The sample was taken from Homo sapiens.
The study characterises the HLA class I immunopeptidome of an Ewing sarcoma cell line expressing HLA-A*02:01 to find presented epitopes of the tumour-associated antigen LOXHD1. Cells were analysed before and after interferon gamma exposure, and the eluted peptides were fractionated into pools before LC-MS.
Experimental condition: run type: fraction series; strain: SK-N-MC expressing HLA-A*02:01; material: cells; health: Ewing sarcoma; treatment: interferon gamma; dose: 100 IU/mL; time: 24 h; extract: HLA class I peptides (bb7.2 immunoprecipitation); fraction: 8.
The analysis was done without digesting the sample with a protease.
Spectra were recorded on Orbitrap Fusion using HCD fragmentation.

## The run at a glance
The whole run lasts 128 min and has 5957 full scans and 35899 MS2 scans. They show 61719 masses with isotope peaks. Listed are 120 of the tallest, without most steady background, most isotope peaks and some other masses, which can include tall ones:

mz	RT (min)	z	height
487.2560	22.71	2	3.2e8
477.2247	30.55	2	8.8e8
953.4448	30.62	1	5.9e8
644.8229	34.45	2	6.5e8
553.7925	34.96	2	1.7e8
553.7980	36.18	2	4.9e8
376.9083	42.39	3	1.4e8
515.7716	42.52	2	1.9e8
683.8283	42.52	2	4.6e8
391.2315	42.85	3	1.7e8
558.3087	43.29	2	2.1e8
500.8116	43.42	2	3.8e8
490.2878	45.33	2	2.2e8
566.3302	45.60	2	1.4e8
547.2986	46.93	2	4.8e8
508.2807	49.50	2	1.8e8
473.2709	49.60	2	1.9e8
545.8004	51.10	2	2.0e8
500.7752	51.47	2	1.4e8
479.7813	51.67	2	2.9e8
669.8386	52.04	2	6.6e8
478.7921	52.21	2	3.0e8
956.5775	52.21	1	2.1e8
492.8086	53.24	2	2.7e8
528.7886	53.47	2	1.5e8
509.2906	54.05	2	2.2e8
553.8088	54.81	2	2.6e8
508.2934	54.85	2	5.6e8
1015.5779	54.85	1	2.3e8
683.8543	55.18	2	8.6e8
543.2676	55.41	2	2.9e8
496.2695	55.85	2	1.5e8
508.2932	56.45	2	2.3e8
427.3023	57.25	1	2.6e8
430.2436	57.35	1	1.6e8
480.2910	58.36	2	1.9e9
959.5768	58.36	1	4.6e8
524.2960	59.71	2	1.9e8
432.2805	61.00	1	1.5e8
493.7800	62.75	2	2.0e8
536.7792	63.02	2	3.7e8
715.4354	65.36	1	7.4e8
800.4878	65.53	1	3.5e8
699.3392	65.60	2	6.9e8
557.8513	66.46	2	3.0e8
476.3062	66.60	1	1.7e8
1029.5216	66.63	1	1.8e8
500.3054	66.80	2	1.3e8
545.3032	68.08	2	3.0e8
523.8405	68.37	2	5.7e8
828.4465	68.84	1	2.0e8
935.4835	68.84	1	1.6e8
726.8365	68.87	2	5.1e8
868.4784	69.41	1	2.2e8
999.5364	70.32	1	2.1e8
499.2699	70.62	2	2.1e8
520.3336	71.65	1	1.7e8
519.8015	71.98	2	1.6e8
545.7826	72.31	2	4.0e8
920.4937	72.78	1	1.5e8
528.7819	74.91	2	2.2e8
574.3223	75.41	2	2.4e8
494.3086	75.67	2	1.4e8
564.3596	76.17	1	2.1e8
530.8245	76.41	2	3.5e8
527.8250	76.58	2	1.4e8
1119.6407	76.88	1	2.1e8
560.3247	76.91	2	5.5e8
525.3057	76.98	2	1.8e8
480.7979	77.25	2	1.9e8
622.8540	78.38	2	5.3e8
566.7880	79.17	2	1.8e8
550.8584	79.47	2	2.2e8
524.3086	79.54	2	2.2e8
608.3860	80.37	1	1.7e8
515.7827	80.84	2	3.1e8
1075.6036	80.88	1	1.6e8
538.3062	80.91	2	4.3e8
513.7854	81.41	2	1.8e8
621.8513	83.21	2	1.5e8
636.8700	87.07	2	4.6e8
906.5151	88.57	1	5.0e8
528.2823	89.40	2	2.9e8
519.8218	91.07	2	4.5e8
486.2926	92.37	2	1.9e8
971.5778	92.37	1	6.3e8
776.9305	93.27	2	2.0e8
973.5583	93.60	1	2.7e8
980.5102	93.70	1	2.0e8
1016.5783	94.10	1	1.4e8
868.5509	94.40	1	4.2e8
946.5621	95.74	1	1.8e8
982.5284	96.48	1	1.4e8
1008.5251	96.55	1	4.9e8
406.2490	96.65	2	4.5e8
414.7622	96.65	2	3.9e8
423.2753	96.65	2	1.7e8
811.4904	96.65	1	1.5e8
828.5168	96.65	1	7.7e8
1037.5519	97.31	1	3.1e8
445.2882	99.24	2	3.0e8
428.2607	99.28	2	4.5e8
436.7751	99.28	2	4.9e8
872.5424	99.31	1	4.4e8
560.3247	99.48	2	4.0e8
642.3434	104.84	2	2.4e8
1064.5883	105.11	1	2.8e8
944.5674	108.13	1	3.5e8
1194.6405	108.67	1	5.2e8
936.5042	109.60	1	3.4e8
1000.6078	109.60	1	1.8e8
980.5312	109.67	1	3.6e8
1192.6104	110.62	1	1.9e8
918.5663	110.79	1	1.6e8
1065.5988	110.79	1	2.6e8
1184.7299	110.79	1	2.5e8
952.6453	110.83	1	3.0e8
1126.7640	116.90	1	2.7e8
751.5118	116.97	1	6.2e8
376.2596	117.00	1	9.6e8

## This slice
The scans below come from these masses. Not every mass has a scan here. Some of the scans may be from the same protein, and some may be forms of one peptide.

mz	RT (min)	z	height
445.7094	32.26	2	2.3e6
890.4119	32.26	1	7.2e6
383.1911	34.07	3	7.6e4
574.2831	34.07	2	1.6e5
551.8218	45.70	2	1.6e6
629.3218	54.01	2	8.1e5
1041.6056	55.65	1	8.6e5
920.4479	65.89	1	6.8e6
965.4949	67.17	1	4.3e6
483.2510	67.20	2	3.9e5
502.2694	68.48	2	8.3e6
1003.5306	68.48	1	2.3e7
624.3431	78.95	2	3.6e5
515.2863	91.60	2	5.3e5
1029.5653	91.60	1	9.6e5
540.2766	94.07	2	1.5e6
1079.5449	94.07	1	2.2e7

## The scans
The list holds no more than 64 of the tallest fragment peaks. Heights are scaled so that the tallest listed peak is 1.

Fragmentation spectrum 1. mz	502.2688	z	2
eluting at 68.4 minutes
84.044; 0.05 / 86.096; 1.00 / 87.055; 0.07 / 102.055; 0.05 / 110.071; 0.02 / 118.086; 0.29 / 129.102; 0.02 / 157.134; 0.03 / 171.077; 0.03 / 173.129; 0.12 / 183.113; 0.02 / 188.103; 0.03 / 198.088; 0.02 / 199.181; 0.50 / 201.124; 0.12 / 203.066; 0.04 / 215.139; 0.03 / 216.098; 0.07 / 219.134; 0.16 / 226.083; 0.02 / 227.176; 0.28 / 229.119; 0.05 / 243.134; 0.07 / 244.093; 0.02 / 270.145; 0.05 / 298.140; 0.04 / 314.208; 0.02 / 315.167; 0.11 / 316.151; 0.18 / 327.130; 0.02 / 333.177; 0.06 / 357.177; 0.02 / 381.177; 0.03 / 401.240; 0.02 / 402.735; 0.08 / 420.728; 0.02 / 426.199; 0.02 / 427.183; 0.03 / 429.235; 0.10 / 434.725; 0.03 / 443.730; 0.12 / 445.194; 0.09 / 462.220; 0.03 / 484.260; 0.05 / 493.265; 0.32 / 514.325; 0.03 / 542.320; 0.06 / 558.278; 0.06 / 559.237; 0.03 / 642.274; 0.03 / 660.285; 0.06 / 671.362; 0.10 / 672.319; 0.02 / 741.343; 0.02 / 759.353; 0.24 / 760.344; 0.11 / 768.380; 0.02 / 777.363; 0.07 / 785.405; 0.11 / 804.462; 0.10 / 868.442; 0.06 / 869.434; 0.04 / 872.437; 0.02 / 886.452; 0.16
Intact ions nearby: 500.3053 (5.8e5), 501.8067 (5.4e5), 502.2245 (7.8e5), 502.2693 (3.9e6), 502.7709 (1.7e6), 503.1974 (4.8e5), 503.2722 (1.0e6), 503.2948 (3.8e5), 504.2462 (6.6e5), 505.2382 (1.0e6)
Annotated peaks:
  118.086 y1
  219.134 y2
  333.177 y3
  462.220 y4
  777.363 y7
  227.176 b2
  314.208 b3
  429.235 b4
  542.320 b5
  671.362 b6
  785.405 b7
  886.452 b8
  201.124 y2-H2O
  315.167 y3-H2O
  316.151 y3-NH3
  445.194 y4-NH3
  558.278 y5-NH3
  672.319 y6-H2O
  759.353 y7-H2O
  760.344 y7-NH3
  872.437 y8-H2O
  768.380 b7-NH3
  868.442 b8-H2O
  869.434 b8-NH3
  199.181 a2
  401.240 a4
  514.325 a5
  493.265 prec-H2O++
  188.103 internal NT-CO
  198.088 internal NT-H2O
  203.066 internal SD
  215.139 internal LE-CO
  216.098 internal NT
  226.083 internal EN-H2O
  229.119 internal DL
  243.134 internal LE
  244.093 internal EN
  357.177 internal LEN
  84.044 immonium E-H2O
  86.096 immonium L/I
  87.055 immonium N
  102.055 immonium E
What it could be: {"IISDLENTV": 0.99}

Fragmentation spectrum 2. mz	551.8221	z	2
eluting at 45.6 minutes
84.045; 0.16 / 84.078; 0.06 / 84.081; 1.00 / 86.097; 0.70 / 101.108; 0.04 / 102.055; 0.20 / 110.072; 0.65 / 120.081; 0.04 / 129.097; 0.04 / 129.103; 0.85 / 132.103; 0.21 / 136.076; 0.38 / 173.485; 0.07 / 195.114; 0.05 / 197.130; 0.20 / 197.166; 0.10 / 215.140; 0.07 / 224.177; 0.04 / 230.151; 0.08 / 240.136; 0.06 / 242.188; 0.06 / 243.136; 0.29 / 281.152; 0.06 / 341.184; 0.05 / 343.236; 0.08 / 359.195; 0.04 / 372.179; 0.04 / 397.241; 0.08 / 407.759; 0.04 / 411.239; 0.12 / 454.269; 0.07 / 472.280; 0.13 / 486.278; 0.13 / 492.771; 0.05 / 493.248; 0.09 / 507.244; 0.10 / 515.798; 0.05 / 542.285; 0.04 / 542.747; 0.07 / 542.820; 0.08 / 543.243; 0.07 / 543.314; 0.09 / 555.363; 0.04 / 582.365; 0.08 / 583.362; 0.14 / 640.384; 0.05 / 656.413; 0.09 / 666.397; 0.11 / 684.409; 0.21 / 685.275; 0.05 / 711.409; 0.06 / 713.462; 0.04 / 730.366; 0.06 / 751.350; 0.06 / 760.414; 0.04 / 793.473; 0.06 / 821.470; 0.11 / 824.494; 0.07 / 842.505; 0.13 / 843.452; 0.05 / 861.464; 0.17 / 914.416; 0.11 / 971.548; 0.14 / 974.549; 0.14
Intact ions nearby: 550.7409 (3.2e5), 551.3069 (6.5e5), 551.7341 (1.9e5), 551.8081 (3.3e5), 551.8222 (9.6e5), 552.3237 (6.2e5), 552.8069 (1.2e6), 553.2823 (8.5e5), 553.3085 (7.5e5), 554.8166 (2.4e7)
Annotated peaks:
  132.103 y1
  760.414 y6
  861.464 y7
  974.549 y8
  242.188 b2
  343.236 b3
  713.462 b6
  842.505 b7
  971.548 b8
  486.278 b8++
  243.136 y2-H2O
  372.179 y3-H2O
  843.452 y7-H2O
  224.177 b2-H2O
  582.365 b5-H2O
  824.494 b7-H2O
  101.108 a1
  542.820 prec-H2O++
  543.314 prec-NH3++
  341.184 internal TKE-H2O
  359.195 internal TKE
  472.280 internal LTKE
  84.045 immonium E-H2O
  84.081 immonium K-NH3
  86.097 immonium L/I
  102.055 immonium E
What it could be: {"KLTKELEEI": 0.98}

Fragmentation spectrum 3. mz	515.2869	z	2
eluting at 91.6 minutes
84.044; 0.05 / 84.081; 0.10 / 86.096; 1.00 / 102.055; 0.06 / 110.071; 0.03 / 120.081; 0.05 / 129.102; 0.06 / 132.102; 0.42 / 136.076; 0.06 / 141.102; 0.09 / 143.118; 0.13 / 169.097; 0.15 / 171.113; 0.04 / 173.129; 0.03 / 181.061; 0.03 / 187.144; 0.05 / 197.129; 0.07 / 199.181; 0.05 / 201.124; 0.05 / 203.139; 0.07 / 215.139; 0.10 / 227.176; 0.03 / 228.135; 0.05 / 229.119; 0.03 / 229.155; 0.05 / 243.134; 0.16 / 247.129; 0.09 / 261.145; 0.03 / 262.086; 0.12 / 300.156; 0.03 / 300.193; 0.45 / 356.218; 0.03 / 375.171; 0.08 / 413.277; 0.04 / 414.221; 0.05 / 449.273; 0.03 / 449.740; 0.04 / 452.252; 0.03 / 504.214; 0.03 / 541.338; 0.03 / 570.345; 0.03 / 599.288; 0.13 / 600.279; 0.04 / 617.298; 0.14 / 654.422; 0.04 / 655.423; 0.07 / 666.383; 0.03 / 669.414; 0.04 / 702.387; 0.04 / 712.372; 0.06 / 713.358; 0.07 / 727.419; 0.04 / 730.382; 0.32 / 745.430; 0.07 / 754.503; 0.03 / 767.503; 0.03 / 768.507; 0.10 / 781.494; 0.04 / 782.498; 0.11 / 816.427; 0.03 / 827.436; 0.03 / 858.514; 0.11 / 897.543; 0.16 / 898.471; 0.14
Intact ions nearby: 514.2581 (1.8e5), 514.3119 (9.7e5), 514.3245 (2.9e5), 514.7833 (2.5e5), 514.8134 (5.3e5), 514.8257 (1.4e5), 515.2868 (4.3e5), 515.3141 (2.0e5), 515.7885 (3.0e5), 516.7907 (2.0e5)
Annotated peaks:
  132.102 y1
  203.139 y2
  300.193 y3
  413.277 y4
  243.134 b2
  356.218 b3
  617.298 b5
  730.382 b6
  827.436 b7
  898.471 b8
  452.252 b4-H2O
  599.288 b5-H2O
  666.383 b6-CH4SO
  712.372 b6-H2O
  713.358 b6-NH3
  102.055 a1
  215.139 a2
  702.387 a6
  141.102 internal PA-CO
  169.097 internal PA
  199.181 internal LI-CO
  227.176 internal LI
  228.135 internal IN
  262.086 internal NM(+15.99)
  375.171 internal INM(+15.99)
  84.044 immonium E-H2O
  86.096 immonium L/I
What it could be: {"ELINM(+15.99)IPAI": 0.99}

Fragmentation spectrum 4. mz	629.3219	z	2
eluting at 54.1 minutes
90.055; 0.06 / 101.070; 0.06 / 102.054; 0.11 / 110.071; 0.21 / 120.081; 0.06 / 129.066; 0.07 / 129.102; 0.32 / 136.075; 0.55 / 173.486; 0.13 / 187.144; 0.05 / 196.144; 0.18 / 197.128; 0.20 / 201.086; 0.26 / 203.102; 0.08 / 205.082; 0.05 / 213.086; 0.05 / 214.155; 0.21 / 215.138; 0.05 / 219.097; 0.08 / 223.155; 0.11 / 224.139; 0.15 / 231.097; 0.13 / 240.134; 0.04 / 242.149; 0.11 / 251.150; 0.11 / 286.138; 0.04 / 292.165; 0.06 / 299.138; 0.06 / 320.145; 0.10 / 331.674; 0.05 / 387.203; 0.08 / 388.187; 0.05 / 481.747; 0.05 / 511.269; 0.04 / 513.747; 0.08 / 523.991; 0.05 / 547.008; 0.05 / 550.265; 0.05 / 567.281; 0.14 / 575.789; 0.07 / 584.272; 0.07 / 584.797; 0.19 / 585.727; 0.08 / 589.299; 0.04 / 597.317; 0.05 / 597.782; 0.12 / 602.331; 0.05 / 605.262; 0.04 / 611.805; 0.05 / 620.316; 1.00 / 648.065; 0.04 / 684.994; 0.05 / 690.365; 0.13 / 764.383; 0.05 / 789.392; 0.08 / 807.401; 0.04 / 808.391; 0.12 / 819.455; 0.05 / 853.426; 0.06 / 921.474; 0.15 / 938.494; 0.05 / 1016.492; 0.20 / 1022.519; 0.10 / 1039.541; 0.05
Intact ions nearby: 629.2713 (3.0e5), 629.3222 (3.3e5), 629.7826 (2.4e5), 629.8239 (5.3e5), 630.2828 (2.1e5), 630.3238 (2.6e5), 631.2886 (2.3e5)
Annotated peaks:
  90.055 y1
  219.097 y2
  320.145 y3
  690.365 y6
  853.426 y7
  1016.492 y8
  242.149 b2
  938.494 b7
  1039.541 b8
  584.797 b9++
  201.086 y2-H2O
  224.139 b2-H2O
  387.203 b3-H2O
  388.187 b3-NH3
  550.265 b4-H2O
  807.401 b6-H2O
  808.391 b6-NH3
  921.474 b7-NH3
  1022.519 b8-NH3
  511.269 b8-H2O++
  575.789 b9-H2O++
  101.070 a1
  214.155 a2
  620.316 prec-H2O++
  187.144 internal IT-CO
  197.128 internal IT-H2O
  203.102 internal TE-CO
  213.086 internal TE-H2O
  215.138 internal IT
  231.097 internal TE
  292.165 internal YK
  584.272 internal YYKE
  102.054 immonium E
  136.075 immonium Y
What it could be: {"QLYYKEITEA": 0.99}

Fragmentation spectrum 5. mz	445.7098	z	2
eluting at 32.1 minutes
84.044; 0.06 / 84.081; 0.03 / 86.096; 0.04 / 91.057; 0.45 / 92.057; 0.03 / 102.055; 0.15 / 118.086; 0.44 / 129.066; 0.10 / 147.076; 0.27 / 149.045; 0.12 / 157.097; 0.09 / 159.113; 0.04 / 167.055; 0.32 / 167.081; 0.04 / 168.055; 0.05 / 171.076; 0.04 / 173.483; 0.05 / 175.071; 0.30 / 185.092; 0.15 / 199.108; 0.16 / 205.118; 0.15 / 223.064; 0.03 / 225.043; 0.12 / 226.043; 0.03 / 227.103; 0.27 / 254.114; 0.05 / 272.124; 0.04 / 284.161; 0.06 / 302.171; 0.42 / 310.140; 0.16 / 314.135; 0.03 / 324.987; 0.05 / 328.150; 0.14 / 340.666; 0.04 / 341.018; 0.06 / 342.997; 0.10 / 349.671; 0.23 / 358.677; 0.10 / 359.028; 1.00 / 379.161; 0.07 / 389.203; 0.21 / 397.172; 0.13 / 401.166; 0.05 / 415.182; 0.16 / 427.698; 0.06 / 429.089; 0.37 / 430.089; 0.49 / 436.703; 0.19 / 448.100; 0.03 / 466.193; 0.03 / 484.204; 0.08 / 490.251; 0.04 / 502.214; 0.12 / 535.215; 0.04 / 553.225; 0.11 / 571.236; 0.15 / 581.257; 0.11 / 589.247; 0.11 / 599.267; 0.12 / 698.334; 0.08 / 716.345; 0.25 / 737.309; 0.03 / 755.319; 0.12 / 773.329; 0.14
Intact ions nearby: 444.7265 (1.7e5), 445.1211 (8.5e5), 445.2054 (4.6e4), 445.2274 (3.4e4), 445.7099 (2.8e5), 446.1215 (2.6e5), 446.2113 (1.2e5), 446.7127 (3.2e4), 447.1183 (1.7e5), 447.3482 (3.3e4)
Annotated peaks:
  118.086 y1
  205.118 y2
  302.171 y3
  389.203 y4
  490.251 y5
  716.345 y7
  175.071 b2
  272.124 b3
  401.166 b4
  502.214 b5
  589.247 b6
  773.329 b8
  284.161 y3-H2O
  698.334 y7-H2O
  254.114 b3-H2O
  484.204 b5-H2O
  571.236 b6-H2O
  755.319 b8-H2O
  147.076 a2
  436.703 prec-H2O++
  310.140 internal PET-H2O
  314.135 internal SPE
  328.150 internal PET
  415.182 internal SPET
  599.267 internal PETSPS
  84.044 immonium E-H2O
  102.055 immonium E
What it could be: {"SSPETSPSV": 0.99}

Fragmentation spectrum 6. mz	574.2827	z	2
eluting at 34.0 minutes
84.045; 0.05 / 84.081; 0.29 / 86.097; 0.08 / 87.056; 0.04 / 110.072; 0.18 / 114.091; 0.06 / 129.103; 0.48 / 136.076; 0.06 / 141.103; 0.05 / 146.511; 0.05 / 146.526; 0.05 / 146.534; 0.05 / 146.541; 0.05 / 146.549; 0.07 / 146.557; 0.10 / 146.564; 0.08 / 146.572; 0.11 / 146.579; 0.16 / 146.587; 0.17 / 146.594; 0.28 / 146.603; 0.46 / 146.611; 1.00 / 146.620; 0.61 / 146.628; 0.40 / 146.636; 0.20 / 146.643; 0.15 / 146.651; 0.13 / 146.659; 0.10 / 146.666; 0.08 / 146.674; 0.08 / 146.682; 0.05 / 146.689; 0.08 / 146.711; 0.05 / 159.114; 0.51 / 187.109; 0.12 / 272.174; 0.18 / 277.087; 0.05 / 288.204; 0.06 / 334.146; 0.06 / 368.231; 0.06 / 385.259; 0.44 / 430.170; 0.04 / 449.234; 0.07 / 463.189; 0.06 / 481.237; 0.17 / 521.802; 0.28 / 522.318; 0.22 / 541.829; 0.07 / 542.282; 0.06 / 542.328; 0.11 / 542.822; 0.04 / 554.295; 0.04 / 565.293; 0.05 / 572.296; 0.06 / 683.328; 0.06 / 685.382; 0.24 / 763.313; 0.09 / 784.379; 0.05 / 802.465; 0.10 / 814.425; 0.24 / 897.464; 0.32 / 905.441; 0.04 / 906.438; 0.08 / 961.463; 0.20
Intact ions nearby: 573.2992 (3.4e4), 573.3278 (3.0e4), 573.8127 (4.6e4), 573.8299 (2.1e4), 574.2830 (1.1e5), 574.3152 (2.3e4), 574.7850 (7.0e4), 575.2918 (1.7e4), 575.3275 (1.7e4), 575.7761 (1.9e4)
Annotated peaks:
  288.204 y2
  385.259 y3
  522.318 y4
  685.382 y5
  814.425 y6
  961.463 y7
  481.237 y7++
  187.109 b2
  334.146 b3
  463.189 b4
  763.313 b6
  114.091 y1-H2O
  368.231 y3-NH3
  897.464 y7-CH4SO
  449.234 y7-CH4SO++
  159.114 a2
  542.282 prec-CH4SO++
  84.045 immonium E-H2O
  86.097 immonium L/I
  110.072 immonium H
  136.076 immonium Y
What it could be: {"SVM(+15.99)EYHPRI": 0.99}

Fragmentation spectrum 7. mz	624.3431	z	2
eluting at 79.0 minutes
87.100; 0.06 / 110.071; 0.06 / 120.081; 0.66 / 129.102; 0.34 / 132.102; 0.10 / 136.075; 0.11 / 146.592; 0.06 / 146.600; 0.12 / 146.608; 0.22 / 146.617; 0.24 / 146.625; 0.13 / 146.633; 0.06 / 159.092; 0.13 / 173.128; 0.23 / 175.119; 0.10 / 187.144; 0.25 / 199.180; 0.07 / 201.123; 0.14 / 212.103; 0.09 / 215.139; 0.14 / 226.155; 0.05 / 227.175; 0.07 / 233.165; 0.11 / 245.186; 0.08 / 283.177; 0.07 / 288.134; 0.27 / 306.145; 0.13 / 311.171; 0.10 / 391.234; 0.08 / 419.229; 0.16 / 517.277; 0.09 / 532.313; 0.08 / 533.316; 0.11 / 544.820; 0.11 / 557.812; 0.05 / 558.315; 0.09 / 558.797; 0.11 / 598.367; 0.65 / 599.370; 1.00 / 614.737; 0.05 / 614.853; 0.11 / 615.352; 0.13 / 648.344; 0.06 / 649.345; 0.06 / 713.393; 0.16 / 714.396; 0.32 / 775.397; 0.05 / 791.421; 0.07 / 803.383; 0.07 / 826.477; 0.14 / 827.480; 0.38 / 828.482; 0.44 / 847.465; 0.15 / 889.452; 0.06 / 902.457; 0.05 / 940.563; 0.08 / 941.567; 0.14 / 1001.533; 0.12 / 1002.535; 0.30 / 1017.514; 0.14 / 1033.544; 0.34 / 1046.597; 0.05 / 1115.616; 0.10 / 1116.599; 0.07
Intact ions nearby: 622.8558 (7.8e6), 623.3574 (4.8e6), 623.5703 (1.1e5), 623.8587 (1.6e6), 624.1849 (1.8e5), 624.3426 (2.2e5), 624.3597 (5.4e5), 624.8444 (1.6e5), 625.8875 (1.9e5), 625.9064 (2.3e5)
Annotated peaks:
  132.102 y1
  847.465 y7
  1033.544 y8
  517.277 y8++
  215.139 b2
  791.421 b6
  1017.514 b8
  558.797 b9++
  187.144 a2
  136.075 immonium Y
  159.092 immonium W
What it could be: {"TLWYRAPEVL": 0.99}

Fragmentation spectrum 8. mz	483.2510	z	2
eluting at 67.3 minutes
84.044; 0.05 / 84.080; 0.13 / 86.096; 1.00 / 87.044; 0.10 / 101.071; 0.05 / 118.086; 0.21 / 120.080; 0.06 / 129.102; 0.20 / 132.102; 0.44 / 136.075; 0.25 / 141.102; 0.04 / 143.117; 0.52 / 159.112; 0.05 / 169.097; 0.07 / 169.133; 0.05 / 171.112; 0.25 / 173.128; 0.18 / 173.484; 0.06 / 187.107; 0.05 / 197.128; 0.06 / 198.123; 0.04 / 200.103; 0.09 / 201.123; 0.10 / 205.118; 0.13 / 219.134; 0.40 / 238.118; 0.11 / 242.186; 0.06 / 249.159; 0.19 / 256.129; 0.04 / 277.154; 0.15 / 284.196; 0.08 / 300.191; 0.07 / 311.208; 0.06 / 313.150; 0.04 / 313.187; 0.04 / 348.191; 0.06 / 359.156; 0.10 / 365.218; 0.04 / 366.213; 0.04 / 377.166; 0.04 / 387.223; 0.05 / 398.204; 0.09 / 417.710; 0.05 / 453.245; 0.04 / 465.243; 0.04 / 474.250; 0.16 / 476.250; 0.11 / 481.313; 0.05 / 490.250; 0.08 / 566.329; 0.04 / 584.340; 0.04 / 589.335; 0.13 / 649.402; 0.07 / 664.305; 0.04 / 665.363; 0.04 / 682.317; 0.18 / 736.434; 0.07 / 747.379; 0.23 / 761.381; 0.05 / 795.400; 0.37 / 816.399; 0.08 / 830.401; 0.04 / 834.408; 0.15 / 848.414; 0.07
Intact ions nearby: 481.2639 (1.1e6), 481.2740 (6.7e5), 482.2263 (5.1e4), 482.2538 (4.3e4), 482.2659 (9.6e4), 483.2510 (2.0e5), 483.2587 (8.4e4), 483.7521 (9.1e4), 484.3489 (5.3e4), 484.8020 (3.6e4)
Annotated peaks:
  118.086 y1
  205.118 y2
  377.166 y4
  490.250 y5
  277.154 b2
  348.191 b3
  476.250 b4
  589.335 b5
  761.381 b7
  848.414 b8
  187.107 y2-H2O
  359.156 y4-H2O
  830.401 b8-H2O
  249.159 a2
  474.250 prec-H2O++
  313.187 internal LAQ
  84.044 immonium Q-NH3
  86.096 immonium L/I
  101.071 immonium Q
  136.075 immonium Y
What it could be: {"YLAQIGDSV": 0.99}

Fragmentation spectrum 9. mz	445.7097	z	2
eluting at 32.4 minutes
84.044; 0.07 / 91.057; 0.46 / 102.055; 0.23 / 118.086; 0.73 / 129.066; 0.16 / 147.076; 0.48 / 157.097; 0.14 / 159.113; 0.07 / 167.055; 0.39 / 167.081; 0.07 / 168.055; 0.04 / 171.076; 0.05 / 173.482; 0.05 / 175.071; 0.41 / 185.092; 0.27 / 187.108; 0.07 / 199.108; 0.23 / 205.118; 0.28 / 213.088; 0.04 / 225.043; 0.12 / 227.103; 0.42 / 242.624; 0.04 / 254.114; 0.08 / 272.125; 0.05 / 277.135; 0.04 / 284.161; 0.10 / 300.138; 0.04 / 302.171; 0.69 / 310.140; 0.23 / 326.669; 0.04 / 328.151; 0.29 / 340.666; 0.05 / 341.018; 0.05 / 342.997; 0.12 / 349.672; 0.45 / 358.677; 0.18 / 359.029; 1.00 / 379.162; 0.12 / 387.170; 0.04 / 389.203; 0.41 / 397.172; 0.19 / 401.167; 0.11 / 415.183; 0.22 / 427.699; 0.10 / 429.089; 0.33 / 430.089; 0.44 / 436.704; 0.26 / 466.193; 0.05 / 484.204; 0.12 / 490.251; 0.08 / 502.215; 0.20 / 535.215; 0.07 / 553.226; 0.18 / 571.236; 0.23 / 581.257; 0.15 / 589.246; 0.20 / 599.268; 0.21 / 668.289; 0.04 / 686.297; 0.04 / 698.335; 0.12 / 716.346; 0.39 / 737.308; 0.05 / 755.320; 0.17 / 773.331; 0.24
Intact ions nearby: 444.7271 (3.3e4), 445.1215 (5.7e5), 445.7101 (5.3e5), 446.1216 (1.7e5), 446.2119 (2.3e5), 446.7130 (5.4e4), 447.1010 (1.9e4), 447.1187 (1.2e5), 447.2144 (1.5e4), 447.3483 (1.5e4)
The same precursor as scan 5 and at about the same time. The peaks in common include scan 5's b6, b8, y1, y2, y3, y4, y5 and y7.
Annotated peaks:
  118.086 y1
  205.118 y2
  302.171 y3
  389.203 y4
  490.251 y5
  716.346 y7
  175.071 b2
  272.125 b3
  401.167 b4
  502.215 b5
  589.246 b6
  686.297 b7
  773.331 b8
  187.108 y2-H2O
  284.161 y3-H2O
  698.335 y7-H2O
  254.114 b3-H2O
  484.204 b5-H2O
  571.236 b6-H2O
  668.289 b7-H2O
  755.320 b8-H2O
  147.076 a2
  436.704 prec-H2O++
  157.097 internal SP-CO
  167.081 internal SP-H2O
  185.092 internal SP
  199.108 internal PE-CO
  227.103 internal PE
  310.140 internal PET-H2O
  328.151 internal PET
  415.183 internal SPET
  599.268 internal PETSPS
  84.044 immonium E-H2O
  102.055 immonium E
What it could be: {"SSPETSPSV": 0.98}

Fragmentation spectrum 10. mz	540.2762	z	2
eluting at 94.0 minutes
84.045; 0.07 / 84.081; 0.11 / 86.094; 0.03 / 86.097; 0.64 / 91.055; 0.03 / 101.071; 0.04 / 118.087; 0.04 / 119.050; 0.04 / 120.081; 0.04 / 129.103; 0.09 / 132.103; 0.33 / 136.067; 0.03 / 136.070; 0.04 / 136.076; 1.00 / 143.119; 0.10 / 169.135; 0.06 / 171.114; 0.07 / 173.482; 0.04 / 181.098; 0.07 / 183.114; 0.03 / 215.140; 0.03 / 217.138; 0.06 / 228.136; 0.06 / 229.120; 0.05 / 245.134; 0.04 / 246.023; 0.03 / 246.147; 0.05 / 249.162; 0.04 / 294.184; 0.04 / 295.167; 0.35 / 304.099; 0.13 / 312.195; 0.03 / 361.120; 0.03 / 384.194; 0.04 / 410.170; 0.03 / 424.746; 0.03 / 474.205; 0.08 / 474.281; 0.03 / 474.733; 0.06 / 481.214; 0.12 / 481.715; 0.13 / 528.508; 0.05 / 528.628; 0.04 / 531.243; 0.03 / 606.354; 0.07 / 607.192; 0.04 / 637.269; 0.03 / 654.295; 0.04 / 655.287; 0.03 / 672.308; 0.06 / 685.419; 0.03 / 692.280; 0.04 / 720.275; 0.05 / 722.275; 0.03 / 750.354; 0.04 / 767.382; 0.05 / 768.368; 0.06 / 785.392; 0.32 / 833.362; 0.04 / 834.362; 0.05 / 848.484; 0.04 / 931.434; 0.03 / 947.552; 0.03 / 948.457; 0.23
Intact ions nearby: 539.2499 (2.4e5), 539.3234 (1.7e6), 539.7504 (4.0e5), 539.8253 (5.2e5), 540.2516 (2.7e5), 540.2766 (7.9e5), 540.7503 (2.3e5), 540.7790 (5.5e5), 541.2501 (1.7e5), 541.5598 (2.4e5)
Annotated peaks:
  132.103 y1
  295.167 y2
  606.354 y5
  245.134 b2
  474.205 b4
  672.308 b6
  785.392 b7
  948.457 b8
  654.295 b6-H2O
  655.287 b6-NH3
  767.382 b7-H2O
  768.368 b7-NH3
  931.434 b8-NH3
  217.138 a2
  215.140 internal TL
  294.184 internal PTL-H2O
  312.195 internal PTL
  361.120 internal MDN
  86.097 immonium L/I
  136.076 immonium Y
What it could be: {"LMDNPTLYL": 0.99}

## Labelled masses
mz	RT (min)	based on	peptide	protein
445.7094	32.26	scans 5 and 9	SSPETSPSV	DMXL2
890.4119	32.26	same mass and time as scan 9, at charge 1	SSPETSPSV	DMXL2
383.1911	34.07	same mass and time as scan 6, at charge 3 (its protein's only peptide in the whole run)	SVM(+15.99)EYHPRI	CCNH (rests on one peptide)
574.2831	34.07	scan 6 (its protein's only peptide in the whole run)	SVM(+15.99)EYHPRI	CCNH (rests on one peptide)
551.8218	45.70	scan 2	KLTKELEEI	SPECC1L
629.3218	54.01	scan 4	QLYYKEITEA	TAF6
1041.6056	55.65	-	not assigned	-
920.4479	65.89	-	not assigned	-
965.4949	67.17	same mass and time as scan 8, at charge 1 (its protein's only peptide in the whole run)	YLAQIGDSV	VCAM1 (rests on one peptide)
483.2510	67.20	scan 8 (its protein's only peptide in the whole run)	YLAQIGDSV	VCAM1 (rests on one peptide)
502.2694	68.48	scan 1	IISDLENTV	SPECC1L
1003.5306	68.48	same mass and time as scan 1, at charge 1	IISDLENTV	SPECC1L
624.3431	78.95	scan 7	TLWYRAPEVL	CDK4 (or a close relative)
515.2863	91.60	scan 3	ELINM(+15.99)IPAI	DMXL2
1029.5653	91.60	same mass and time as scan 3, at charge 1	ELINM(+15.99)IPAI	DMXL2
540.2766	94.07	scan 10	LMDNPTLYL	TAF6
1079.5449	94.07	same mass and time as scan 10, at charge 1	LMDNPTLYL	TAF6

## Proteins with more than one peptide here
- Scans 1 and 2: 2 peptides of Cytospin-A (SPECC1L, Q69YQ0). These scans cover residues 710-718 and 787-795 of its 1117 residues.
- Scans 3, 5 and 9: 2 peptides of DmX-like protein 2 (DMXL2, Q8TDJ6). These scans cover residues 944-952 and 1612-1620 of its 3036 residues.
- Scans 4 and 10: 2 peptides of Transcription initiation factor TFIID subunit 6 (TAF6, P49848). These scans cover residues 221-230 and 289-297 of its 677 residues.